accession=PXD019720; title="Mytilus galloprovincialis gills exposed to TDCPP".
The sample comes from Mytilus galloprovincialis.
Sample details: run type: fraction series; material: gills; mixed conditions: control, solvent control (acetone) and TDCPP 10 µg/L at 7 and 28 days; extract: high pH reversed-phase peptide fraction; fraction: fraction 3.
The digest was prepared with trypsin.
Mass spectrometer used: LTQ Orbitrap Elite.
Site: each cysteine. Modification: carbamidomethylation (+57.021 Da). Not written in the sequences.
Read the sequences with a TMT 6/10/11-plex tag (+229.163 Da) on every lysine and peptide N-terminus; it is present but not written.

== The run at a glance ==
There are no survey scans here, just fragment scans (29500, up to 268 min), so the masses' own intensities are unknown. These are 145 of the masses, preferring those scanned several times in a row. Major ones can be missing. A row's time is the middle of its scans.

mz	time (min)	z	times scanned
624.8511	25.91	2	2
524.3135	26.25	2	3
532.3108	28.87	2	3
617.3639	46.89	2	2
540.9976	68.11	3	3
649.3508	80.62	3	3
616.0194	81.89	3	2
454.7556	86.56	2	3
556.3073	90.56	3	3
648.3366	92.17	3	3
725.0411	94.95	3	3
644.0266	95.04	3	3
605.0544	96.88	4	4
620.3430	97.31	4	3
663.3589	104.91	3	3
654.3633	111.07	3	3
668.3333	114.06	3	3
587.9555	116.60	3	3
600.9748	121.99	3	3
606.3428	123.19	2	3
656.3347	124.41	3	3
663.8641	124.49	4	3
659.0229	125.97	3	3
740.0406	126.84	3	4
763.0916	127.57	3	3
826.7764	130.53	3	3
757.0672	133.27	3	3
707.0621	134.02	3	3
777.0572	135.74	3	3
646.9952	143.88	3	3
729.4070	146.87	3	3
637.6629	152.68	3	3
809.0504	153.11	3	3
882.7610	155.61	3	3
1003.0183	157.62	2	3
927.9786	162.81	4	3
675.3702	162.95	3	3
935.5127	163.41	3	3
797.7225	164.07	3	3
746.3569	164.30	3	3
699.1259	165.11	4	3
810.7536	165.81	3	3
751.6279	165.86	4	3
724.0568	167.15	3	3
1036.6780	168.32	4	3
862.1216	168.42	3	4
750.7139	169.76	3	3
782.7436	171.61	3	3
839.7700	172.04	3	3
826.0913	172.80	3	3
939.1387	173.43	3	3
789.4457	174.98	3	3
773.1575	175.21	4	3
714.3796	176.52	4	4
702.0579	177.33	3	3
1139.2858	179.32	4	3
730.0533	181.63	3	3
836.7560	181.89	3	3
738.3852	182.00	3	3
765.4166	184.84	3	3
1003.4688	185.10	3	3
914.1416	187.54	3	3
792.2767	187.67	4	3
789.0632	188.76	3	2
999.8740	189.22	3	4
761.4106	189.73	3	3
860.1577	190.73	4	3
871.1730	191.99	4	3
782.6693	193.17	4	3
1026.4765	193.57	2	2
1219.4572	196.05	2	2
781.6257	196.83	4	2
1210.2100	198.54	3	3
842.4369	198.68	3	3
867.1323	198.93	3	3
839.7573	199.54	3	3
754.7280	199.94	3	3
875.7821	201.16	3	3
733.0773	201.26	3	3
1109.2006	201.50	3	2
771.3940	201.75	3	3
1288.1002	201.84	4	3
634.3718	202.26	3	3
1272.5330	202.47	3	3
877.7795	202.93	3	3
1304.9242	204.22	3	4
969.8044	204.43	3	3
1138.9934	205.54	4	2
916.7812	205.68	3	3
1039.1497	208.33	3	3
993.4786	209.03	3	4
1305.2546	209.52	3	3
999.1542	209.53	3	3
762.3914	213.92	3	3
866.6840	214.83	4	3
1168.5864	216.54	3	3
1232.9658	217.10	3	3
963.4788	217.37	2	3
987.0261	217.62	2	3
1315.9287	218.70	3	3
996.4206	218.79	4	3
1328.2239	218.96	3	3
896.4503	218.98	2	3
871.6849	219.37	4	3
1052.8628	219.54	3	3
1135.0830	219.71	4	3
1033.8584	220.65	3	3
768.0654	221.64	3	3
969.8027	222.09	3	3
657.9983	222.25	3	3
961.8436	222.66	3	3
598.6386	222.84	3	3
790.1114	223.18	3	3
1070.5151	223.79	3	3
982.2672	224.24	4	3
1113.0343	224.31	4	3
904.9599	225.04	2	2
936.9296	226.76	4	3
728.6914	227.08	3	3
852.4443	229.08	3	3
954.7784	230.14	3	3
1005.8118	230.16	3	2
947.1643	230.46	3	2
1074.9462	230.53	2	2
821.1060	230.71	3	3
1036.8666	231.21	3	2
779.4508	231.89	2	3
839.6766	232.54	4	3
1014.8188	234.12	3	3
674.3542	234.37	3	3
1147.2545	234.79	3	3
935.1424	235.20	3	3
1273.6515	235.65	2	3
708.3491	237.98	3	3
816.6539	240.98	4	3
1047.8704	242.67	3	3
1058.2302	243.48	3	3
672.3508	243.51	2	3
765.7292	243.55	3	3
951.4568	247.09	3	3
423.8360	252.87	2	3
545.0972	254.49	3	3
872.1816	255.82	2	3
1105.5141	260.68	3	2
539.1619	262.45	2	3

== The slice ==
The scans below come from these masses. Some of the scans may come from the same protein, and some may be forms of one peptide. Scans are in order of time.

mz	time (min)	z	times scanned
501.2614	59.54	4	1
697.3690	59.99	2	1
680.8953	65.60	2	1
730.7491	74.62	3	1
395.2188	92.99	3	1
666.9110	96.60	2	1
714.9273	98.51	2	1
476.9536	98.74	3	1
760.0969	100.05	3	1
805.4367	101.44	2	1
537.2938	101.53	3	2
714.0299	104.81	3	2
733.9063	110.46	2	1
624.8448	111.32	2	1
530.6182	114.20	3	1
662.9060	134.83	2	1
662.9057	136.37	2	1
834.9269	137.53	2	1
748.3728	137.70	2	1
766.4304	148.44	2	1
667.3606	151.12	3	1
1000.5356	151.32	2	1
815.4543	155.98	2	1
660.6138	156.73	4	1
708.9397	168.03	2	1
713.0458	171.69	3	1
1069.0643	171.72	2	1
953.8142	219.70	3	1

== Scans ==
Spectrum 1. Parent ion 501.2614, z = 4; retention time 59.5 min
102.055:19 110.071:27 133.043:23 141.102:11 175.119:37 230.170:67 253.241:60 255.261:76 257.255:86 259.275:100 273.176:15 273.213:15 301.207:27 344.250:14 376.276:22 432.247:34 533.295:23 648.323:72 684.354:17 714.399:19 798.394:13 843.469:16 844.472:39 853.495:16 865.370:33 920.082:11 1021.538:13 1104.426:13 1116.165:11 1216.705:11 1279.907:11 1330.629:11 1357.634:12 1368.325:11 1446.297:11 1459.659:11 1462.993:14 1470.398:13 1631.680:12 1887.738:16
Candidates, best first: {"AMTDCGEPHKELR": "85%"}
Ion assignments: 102.055: imm(E), 110.071: imm(H), 133.043: imm(C(cam)), 175.119: y1+, 230.170: intact tag, 273.213: a1+, 301.207: b1+, 432.247: b2+, 533.295: b3+, 648.323: b4+, 865.370: b6+

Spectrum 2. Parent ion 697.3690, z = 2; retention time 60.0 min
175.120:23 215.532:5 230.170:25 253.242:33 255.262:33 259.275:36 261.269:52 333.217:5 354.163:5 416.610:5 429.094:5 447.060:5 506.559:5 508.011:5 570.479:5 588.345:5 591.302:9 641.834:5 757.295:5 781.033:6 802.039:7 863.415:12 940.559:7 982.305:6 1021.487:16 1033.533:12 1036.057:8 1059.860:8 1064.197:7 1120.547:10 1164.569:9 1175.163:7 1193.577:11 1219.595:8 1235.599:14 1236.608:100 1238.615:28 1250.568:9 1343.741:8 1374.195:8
Candidates, best first: {"MTESQGTGVVR": "99%"}
Ion assignments: 175.120: y1+, 230.170: intact tag, 333.217: a1+, 588.345: y6+, 591.302: b3+, 863.415: b6+, 1021.487: b8+, 1033.533: y10+, 1120.547: b9+

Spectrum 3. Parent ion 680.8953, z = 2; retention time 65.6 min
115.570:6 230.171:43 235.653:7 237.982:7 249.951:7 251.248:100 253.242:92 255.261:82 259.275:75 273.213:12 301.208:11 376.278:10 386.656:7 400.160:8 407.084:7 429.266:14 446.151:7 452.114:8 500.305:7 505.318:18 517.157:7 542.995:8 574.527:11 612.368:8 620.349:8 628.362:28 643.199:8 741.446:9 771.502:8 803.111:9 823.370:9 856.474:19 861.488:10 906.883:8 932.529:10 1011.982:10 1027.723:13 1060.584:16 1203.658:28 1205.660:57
Candidates, best first: {"AQAQLDEK": "99%"}
Ion assignments: 230.171: intact tag, 273.213: a1+, 301.208: b1+, 376.278: y1+, 429.266: b2+, 500.305: b3+, 505.318: y2+, 620.349: y3+, 628.362: b4+, 741.446: b5+, 856.474: b6+, 861.488: y5+, 932.529: y6+, 1060.584: y7+

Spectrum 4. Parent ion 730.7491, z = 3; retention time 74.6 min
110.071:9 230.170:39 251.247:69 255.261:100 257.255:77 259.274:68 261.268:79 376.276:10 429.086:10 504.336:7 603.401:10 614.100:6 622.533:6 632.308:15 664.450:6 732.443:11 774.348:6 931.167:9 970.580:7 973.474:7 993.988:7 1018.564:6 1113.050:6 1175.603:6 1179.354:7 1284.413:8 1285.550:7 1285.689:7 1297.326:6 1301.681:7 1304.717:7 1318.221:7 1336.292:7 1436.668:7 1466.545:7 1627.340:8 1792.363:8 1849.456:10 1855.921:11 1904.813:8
Candidates, best first: {"GETDNINKQEVQK": "90%"}
Ion assignments: 230.170: intact tag, 376.276: y1+, 504.336: y2+, 603.401: y3+, 632.308: b4+, 732.443: y4+, 973.474: b7+

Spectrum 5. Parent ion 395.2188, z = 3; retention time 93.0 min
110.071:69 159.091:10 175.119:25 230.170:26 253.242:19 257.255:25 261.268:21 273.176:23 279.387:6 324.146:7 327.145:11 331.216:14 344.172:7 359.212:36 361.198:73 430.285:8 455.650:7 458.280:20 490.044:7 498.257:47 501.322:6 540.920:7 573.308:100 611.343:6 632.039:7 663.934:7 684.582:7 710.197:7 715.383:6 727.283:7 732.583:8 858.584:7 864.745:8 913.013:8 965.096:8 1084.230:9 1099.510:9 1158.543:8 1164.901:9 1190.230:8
Candidates, best first: {"EVDLHWR": "99%"}
Ion assignments: 110.071: imm(H), 159.091: imm(W), 175.119: y1+, 230.170: intact tag, 324.146: int(HW), 331.216: a1+, 344.172: y2-NH3+, 359.212: b1+, 361.198: y2+, 430.285: a2+, 458.280: b2+, 498.257: y3+, 573.308: b3+, 611.343: y4+

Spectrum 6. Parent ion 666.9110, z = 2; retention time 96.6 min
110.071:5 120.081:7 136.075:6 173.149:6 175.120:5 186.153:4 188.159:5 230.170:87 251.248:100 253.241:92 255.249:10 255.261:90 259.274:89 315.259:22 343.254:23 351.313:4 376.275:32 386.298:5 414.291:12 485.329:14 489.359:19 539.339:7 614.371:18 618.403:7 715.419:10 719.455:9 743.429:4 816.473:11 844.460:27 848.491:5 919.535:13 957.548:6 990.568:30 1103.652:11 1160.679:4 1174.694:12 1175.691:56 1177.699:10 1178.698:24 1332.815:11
Candidates, best first: {"IAAETEIK": "99%"}
Ion assignments: 230.170: intact tag, 315.259: a1+, 343.254: b1+, 376.275: y1+, 386.298: a2+, 414.291: b2+, 485.329: b3+, 489.359: y2+, 614.371: b4+, 618.403: y3+, 715.419: b5+, 719.455: y4+, 844.460: b6+, 848.491: y5+, 919.535: y6+, 957.548: b7+, 990.568: y7+, 1332.815: p+

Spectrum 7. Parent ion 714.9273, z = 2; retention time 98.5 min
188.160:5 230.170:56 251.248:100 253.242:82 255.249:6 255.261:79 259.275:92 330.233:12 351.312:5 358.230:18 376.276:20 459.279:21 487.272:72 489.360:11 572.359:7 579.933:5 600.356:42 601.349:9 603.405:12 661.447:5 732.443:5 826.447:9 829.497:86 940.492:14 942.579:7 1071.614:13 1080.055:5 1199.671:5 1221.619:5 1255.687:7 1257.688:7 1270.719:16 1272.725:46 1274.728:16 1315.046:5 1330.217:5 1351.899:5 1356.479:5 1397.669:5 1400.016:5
Candidates, best first: {"QELPENLK": "99%"}
Ion assignments: 230.170: intact tag, 330.233: a1+, 358.230: b1+, 376.276: y1+, 459.279: a2+, 487.272: b2+, 489.360: y2+, 572.359: a3+, 600.356: b3+, 603.405: y3+, 732.443: y4+, 826.447: b5+, 829.497: y5+, 940.492: b6+, 942.579: y6+, 1071.614: y7+

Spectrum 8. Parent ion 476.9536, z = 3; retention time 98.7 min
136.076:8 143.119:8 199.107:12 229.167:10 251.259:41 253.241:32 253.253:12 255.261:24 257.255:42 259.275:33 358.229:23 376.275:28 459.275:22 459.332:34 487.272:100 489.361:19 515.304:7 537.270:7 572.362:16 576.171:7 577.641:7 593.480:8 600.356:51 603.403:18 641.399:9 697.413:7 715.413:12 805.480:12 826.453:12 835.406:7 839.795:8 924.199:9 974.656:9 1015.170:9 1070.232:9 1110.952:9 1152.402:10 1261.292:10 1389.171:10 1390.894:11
The same neutral mass as scan 7, in a different charge state and at about the same time. The peaks in common include that scan's b1+, b2+, b3+, b5+, y1+, y2+ and y3+.
Candidates, best first: {"QELPENLK": "99%"}
Ion assignments: 358.229: b1+, 376.275: y1+, 459.275: a2+, 487.272: b2+, 489.361: y2+, 572.362: a3+, 600.356: b3+, 603.403: y3+, 697.413: b4+, 715.413: y4-NH3+, 826.453: b5+

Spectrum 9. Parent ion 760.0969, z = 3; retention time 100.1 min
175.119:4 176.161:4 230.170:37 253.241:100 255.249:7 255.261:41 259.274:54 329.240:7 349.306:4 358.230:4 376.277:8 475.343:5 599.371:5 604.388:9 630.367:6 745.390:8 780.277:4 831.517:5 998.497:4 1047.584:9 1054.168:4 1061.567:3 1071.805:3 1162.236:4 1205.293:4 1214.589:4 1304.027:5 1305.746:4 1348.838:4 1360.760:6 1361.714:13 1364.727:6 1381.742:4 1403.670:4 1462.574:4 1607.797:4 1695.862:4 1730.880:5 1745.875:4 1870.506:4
Candidates, best first: {"VVSDDKESENIEVK": "90%"}
Ion assignments: 230.170: intact tag, 329.240: b1+, 376.277: y1+, 475.343: y2+, 604.388: y3+, 630.367: b4+, 745.390: b5+, 831.517: y5+, 1047.584: y7+

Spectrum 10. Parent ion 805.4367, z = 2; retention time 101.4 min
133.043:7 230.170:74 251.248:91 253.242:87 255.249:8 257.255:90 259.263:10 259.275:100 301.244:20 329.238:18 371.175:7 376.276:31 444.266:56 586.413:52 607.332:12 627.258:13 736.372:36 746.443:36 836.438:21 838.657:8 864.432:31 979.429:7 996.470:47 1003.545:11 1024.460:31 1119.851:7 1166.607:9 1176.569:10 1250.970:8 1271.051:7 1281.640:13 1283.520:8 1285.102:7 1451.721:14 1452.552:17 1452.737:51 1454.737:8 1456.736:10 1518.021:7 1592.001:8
Candidates, best first: {"VDYEQCPIK": "99%"}
Ion assignments: 133.043: imm(C(cam)), 230.170: intact tag, 301.244: a1+, 329.238: b1+, 371.175: int(CPI), 376.276: y1+, 444.266: b2+, 586.413: y3+, 607.332: b3+, 736.372: b4+, 746.443: y4+, 836.438: a5+, 864.432: b5+, 996.470: a6+, 1003.545: y6+, 1024.460: b6+, 1166.607: y7+, 1281.640: y8+

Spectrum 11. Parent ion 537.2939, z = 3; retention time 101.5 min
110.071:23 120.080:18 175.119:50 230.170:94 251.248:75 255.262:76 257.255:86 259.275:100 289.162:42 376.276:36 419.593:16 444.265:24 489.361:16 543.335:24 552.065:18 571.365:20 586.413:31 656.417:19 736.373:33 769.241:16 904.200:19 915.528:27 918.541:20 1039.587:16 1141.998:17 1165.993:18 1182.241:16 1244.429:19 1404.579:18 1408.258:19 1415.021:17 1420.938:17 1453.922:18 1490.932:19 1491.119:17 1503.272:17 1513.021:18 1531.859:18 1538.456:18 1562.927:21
The same neutral mass as scan 10, at another charge and at about the same time. Recurring here: that scan's b2+, b4+, y1+ and y3+.
Candidates, best first: {"VDYEQCPIK": "90%"}
Ion assignments: 230.170: intact tag, 376.276: y1+, 444.265: b2+, 489.361: y2+, 586.413: y3+, 736.373: b4+

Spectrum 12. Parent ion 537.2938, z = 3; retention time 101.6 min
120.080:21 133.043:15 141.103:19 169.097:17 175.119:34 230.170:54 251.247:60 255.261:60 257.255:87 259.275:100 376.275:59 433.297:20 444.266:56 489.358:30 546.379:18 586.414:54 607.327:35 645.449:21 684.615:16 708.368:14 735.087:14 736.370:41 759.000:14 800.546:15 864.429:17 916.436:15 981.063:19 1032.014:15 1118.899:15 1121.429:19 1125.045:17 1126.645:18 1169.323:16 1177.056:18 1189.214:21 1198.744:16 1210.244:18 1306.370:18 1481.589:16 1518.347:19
Same precursor as scan 11 and at about the same time. Shared peaks include that scan's b2+, b4+, y1+, y2+ and y3+.
Candidates, best first: {"VDYEQCPIK": "99%"}
Ion assignments: 133.043: imm(C(cam)), 230.170: intact tag, 376.275: y1+, 444.266: b2+, 489.358: y2+, 586.414: y3+, 607.327: b3+, 736.370: b4+, 864.429: b5+

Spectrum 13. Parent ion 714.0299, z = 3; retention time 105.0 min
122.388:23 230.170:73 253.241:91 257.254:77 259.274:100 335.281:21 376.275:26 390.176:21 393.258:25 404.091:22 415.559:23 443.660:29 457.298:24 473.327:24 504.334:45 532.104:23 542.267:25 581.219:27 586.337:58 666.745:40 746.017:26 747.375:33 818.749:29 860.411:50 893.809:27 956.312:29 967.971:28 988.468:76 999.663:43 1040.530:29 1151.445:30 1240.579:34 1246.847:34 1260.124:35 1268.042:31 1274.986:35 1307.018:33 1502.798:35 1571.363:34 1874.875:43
Candidates, best first: {"LNECNQLNEEYQK": "99%"}
Ion assignments: 230.170: intact tag, 376.275: y1+, 457.298: b2+, 504.334: y2+, 586.337: b3+, 860.411: b5+, 988.468: b6+

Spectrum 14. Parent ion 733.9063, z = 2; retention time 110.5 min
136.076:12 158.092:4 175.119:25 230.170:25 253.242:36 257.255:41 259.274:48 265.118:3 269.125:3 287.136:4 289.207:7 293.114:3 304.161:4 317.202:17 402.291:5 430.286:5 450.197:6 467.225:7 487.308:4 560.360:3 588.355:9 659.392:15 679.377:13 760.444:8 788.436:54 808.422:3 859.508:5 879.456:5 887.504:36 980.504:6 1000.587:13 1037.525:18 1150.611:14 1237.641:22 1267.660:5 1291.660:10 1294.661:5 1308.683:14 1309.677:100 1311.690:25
Candidates, best first: {"SLGTAEVIYER": "99%"}
Ion assignments: 136.076: imm(Y), 158.092: y1-NH3+, 175.119: y1+, 230.170: intact tag, 265.118: int(YE-CO), 287.136: y2-NH3+, 289.207: a1+, 293.114: int(YE), 304.161: y2+, 317.202: b1+, 402.291: a2+, 430.286: b2+, 450.197: y3-NH3+, 467.225: y3+, 487.308: b3+, 560.360: a4+, 588.355: b4+, 659.392: b5+, 679.377: y5+, 760.444: a6+, 788.436: b6+, 808.422: y6+, 859.508: a7+, 879.456: y7+, 887.504: b7+, 980.504: y8+, 1000.587: b8+, 1037.525: y9+, 1150.611: y10+

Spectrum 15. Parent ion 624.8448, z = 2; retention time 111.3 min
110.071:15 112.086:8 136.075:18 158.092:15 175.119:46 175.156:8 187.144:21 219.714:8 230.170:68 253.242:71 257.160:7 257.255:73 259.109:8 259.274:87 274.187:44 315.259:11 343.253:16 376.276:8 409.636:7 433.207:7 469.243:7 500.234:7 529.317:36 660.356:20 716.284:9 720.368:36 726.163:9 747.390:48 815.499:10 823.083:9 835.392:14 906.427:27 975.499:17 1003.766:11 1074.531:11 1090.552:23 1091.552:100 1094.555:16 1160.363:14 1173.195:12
Candidates, best first: {"IADMSVEVR": "99%"}
Ion assignments: 112.086: imm(R-NH3), 158.092: y1-NH3+, 175.119: y1+, 230.170: intact tag, 257.160: y2-NH3+, 274.187: y2+, 315.259: a1+, 343.253: b1+, 529.317: b3+, 660.356: b4+, 720.368: y6+, 747.390: b5+, 835.392: y7+, 906.427: y8+, 975.499: b7+

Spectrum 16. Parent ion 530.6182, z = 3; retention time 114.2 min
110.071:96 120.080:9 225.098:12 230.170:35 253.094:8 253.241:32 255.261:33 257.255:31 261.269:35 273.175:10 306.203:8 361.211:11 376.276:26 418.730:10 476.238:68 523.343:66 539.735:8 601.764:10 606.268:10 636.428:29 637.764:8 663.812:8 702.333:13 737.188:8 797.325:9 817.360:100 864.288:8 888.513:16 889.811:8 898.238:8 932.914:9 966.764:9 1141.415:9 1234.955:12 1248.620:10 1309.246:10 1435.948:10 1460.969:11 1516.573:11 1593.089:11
Candidates, best first: {"MDPEDHLFK": "99%"}
Ion assignments: 110.071: imm(H), 120.080: imm(F), 225.098: int(DH-CO), 230.170: intact tag, 253.094: int(DH), 361.211: b1+, 376.276: y1+, 476.238: b2+, 523.343: y2+, 636.428: y3+, 702.333: b4+, 817.360: b5+, 888.513: y5+

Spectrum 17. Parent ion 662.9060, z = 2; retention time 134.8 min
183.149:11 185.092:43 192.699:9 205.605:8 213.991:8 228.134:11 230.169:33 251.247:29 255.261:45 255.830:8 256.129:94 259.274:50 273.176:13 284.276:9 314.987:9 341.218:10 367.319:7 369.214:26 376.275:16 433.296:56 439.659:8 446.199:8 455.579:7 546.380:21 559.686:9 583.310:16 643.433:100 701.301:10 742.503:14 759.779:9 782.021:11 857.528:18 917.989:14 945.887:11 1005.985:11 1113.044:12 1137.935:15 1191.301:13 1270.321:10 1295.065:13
Candidates, best first: {"TDHVPIGK": "98%"}
Ion assignments: 230.169: intact tag, 376.275: y1+, 433.296: y2+, 546.380: y3+, 643.433: y4+, 742.503: y5+

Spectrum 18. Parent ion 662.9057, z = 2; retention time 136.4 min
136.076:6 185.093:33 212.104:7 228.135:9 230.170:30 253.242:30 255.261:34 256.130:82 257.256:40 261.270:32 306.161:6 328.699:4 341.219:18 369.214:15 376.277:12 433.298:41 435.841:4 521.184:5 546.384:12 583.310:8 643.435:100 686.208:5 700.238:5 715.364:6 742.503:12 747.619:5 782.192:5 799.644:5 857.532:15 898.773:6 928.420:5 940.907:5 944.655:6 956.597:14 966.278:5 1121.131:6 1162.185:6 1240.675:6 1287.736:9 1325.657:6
Same precursor as scan 17, but 2 min later. Recurring here: scan 17's y1+, y2+, y3+, y4+ and y5+.
Candidates, best first: {"TDHVPIGK": "98%"}
Ion assignments: 230.170: intact tag, 376.277: y1+, 433.298: y2+, 546.384: y3+, 583.310: b3+, 643.435: y4+, 742.503: y5+

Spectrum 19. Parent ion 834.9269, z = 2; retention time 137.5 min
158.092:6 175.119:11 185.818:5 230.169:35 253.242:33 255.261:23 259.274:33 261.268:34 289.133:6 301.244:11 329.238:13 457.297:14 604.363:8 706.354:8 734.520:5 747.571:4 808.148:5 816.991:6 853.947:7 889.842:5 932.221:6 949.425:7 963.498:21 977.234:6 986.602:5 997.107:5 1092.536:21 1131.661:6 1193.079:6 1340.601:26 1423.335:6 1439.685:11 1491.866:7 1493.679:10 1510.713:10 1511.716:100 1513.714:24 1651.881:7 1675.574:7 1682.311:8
Candidates, best first: {"VQFTEEEISAMR": "99%"}
Ion assignments: 158.092: y1-NH3+, 175.119: y1+, 230.169: intact tag, 289.133: y2-NH3+, 301.244: a1+, 329.238: b1+, 457.297: b2+, 604.363: b3+, 706.354: y6+, 963.498: b6+, 1092.536: b7+, 1340.601: y11+

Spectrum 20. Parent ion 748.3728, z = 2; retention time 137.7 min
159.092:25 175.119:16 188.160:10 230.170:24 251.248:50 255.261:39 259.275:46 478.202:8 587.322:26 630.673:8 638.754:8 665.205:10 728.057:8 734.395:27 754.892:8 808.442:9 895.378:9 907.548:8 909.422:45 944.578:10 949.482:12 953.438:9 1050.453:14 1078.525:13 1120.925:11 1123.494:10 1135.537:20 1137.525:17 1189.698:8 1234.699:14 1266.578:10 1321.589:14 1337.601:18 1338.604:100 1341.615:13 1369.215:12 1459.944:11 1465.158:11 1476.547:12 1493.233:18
Candidates, best first: {"ELDFSQEGWR": "99%"}
Ion assignments: 159.092: imm(W), 175.119: y1+, 230.170: intact tag, 587.322: b3+, 734.395: b4+, 909.422: y7+, 949.482: b6+, 1078.525: b7+, 1135.537: b8+, 1137.525: y9+

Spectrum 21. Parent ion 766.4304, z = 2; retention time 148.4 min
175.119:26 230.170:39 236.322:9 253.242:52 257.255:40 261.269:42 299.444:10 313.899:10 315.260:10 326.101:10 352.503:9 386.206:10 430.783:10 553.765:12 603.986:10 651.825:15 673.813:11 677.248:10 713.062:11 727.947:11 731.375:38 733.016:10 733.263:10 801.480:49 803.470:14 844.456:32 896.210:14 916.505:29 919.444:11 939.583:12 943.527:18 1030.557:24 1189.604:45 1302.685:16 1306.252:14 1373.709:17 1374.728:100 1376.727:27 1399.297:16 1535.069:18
Candidates, best first: {"LTGDDLVSVVER": "99%"}
Ion assignments: 175.119: y1+, 230.170: intact tag, 315.260: a1+, 386.206: y3-NH3+, 731.375: b5+, 801.480: y7+, 844.456: b6+, 916.505: y8+, 943.527: b7+, 1030.557: b8+, 1189.604: y11+

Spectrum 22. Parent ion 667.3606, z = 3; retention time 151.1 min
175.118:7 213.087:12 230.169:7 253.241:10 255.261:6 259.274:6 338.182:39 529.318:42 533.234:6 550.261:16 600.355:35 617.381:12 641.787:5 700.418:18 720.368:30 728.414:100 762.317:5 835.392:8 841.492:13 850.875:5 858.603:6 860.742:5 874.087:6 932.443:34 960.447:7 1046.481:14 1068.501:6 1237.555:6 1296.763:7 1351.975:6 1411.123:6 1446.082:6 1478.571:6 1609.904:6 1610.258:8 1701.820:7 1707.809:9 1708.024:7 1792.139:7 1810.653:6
Candidates, best first: {"AIDAQILNPDVAPDYR": "99%"}
Ion assignments: 175.118: y1+, 213.087: int(PD), 230.169: intact tag, 338.182: y2+, 529.318: b3+, 533.234: y4-NH3+, 550.261: y4+, 600.355: b4+, 700.418: a5+, 720.368: y6+, 728.414: b5+, 835.392: y7+, 841.492: b6+, 932.443: y8+, 1046.481: y9+

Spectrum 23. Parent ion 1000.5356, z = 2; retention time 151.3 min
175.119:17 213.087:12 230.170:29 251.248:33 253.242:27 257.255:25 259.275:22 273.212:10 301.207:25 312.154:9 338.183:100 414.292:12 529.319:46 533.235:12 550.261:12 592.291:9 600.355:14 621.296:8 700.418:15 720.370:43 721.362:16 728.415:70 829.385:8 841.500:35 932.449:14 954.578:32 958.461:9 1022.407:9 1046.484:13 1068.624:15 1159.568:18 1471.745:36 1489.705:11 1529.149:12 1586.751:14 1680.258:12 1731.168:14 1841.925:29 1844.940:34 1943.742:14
The same neutral mass as scan 22, at another charge and at about the same time. Recurring here: that scan's b5+, b6+, y1+, y2+, y4+, y6+, y8+ and y9+.
Candidates, best first: {"AIDAQILNPDVAPDYR": "99%"}
Ion assignments: 175.119: y1+, 213.087: int(PD), 230.170: intact tag, 273.212: a1+, 301.207: b1+, 312.154: int(PDV), 338.183: y2+, 414.292: b2+, 529.319: b3+, 533.235: y4-NH3+, 550.261: y4+, 600.355: b4+, 621.296: y5+, 700.418: a5+, 720.370: y6+, 728.415: b5+, 841.500: b6+, 932.449: y8+, 954.578: b7+, 1046.484: y9+, 1068.624: b8+, 1159.568: y10+, 1471.745: y13+, 1586.751: y14+

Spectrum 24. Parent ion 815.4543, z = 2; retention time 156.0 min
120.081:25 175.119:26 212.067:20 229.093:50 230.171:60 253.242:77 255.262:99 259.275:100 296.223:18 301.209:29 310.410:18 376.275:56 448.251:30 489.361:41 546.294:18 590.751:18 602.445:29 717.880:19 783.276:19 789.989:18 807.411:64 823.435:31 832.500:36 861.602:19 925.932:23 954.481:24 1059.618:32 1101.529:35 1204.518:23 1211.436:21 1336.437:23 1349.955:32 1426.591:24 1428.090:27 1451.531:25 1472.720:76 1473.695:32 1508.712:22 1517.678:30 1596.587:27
Candidates, best first: no peptide assigned

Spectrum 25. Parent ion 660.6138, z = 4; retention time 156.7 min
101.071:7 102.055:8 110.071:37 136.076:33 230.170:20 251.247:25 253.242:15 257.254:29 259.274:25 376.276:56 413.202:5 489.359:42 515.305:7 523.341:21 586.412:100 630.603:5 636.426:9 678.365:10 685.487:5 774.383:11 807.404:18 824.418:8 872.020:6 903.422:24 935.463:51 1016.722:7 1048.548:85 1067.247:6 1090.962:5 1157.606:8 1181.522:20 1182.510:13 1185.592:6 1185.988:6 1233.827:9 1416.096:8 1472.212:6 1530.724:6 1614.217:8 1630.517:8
Candidates, best first: {"VEGYEQLHLDEPVTDVPLK": "99%"}
Ion assignments: 101.071: imm(Q), 102.055: imm(E), 110.071: imm(H), 136.076: imm(Y), 230.170: intact tag, 376.276: y1+, 413.202: int(PVTD), 489.359: y2+, 515.305: b3+, 586.412: y3+, 678.365: b4+, 685.487: y4+, 807.404: b5+, 935.463: b6+, 1048.548: b7+, 1157.606: a8+, 1185.592: b8+

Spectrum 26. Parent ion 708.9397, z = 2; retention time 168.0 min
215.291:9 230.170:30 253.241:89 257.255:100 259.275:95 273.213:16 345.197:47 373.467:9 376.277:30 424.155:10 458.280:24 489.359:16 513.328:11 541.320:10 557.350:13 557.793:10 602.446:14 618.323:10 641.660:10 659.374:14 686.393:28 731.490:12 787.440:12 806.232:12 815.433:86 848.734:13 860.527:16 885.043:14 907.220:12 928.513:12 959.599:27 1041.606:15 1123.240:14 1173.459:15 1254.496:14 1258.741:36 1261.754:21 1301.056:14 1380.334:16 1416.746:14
Candidates, best first: {"DIVEEILK": "98%"}
Ion assignments: 230.170: intact tag, 345.197: b1+, 376.277: y1+, 458.280: b2+, 489.359: y2+, 557.350: b3+, 602.446: y3+, 686.393: b4+, 731.490: y4+, 787.440: a5+, 815.433: b5+, 860.527: y5+, 928.513: b6+, 959.599: y6+, 1041.606: b7+

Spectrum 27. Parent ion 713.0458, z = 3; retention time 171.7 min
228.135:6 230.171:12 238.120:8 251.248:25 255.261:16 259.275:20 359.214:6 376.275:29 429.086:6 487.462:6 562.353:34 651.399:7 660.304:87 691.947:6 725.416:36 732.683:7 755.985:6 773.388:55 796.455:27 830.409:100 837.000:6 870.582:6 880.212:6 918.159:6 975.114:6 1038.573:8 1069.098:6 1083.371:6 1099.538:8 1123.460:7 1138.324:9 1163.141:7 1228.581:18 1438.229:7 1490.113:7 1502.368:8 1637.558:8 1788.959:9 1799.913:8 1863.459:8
Candidates, best first: {"EADDIGPTAELAYWK": "99%"}
Ion assignments: 230.171: intact tag, 359.214: b1+, 376.275: y1+, 562.353: y2+, 660.304: b4+, 725.416: y3+, 773.388: b5+, 796.455: y4+, 830.409: b6+, 1038.573: y6+, 1099.538: b9+, 1228.581: b10+

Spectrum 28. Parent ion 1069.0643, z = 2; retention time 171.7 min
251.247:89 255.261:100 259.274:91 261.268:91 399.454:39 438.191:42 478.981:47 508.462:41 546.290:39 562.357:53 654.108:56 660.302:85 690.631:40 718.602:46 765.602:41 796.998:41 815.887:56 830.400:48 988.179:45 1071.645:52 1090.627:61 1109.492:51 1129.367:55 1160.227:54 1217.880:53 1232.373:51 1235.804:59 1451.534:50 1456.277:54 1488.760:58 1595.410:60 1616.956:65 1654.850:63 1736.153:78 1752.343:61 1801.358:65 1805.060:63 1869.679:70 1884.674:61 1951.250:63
The same neutral mass as scan 27, in a different charge state and at about the same time. The peaks in common include scan 27's b4+, b6+ and y2+.
Candidates, best first: {"EADDIGPTAELAYWK": "60%"}
Ion assignments: 562.357: y2+, 660.302: b4+, 830.400: b6+

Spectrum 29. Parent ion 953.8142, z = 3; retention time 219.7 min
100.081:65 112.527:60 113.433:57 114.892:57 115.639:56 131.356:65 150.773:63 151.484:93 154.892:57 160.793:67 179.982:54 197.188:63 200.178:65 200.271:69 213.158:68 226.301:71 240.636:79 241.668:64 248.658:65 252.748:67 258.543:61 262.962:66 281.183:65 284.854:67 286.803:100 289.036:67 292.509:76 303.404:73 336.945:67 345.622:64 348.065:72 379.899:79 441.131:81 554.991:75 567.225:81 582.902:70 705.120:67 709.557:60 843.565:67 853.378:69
Candidates, best first: unassigned

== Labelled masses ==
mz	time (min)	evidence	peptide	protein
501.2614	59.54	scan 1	AMTDCGEPHKELR	Dynein heavy chain, axonemal (A0A8B6FT09)
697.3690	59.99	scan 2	MTESQGTGVVR	Ras GTPase-activating-like protein IQGAP1 (A0A8B6EJ05)
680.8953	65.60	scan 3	AQAQLDEK	Dynein heavy chain, axonemal (A0A8B6FT09)
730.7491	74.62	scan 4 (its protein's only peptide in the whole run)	GETDNINKQEVQK	Arpin (A0A8B6BY90) (rests on one peptide)
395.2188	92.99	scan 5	EVDLHWR	non-specific serine/threonine protein kinase (A0A8B6HD03)
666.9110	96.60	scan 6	IAAETEIK	Dynein heavy chain, axonemal (A0A8B6FT09)
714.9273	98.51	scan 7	QELPENLK	Dynein heavy chain, axonemal (A0A8B6FT09)
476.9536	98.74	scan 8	QELPENLK	Dynein heavy chain, axonemal (A0A8B6FT09)
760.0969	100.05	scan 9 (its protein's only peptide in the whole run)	VVSDDKESENIEVK	Androglobin (A0A8B6EPP0) (rests on one peptide)
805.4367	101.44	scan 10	VDYEQCPIK	non-specific serine/threonine protein kinase (A0A8B6HD03)
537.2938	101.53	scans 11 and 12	VDYEQCPIK	non-specific serine/threonine protein kinase (A0A8B6HD03)
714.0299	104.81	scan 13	LNECNQLNEEYQK	Dynein heavy chain, axonemal (A0A8B6FT09)
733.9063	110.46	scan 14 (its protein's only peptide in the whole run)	SLGTAEVIYER	THO complex subunit 4 (A0A8B6CH34) (rests on one peptide)
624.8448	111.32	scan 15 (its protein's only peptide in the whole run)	IADMSVEVR	Vacuolar protein sorting-associated protein 13A/C (A0A8B6GVV3) (rests on one peptide)
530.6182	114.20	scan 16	MDPEDHLFK	Dynein heavy chain, axonemal (A0A8B6FT09)
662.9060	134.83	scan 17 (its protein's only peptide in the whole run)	TDHVPIGK	Uncharacterized protein (A0A8B6GKT0) (rests on one peptide)
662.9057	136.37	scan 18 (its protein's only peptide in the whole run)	TDHVPIGK	Uncharacterized protein (A0A8B6GKT0) (rests on one peptide)
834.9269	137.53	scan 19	VQFTEEEISAMR	Ras GTPase-activating-like protein IQGAP1 (A0A8B6EJ05)
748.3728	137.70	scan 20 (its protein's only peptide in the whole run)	ELDFSQEGWR	Presequence protease, mitochondrial (A0A8B6HQP2) (rests on one peptide)
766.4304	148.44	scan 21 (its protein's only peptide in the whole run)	LTGDDLVSVVER	Cytoplasmic dynein 2 heavy chain 1 (A0A8B6GUP3) (rests on one peptide)
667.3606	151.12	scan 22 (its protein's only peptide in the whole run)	AIDAQILNPDVAPDYR	NADH dehydrogenase [ubiquinone] 1 beta subcomplex subunit 7 (A0A8B6F5Y0) (rests on one peptide)
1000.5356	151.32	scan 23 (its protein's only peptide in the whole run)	AIDAQILNPDVAPDYR	NADH dehydrogenase [ubiquinone] 1 beta subcomplex subunit 7 (A0A8B6F5Y0) (rests on one peptide)
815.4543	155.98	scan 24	unlabelled	-
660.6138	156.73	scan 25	VEGYEQLHLDEPVTDVPLK	Link domain-containing protein (A0A8B6BRW7)
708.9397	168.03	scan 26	DIVEEILK	H15 domain-containing protein (A0A8B6DHD7)
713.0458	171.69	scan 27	EADDIGPTAELAYWK	Dynein heavy chain, axonemal (A0A8B6FT09)
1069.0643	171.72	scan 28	EADDIGPTAELAYWK (uncertain)	Dynein heavy chain, axonemal (A0A8B6FT09), if the peptide is right
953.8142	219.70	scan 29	unlabelled	-

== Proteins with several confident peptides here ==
- Scans 1, 3, 6, 7, 8, 13, 16 and 27: 7 peptides of Dynein heavy chain, axonemal (MGAL_10B085544, A0A8B6FT09). These scans cover residues 337-351, 491-503, 2104-2111, 2291-2303, 2617-2625, 3456-3463 and 3810-3817 of its 4635 residues. Scan 28 may belong here too.
- Scans 2 and 19: 2 peptides of Ras GTPase-activating-like protein IQGAP1 (MGAL_10B071058, A0A8B6EJ05). These scans cover residues 176-187 and 1434-1444 of its 1665 residues.
- Scans 5, 10, 11 and 12: 2 peptides of non-specific serine/threonine protein kinase (MGAL_10B001081, A0A8B6HD03). These scans cover residues 63-69 and 325-333 of its 355 residues.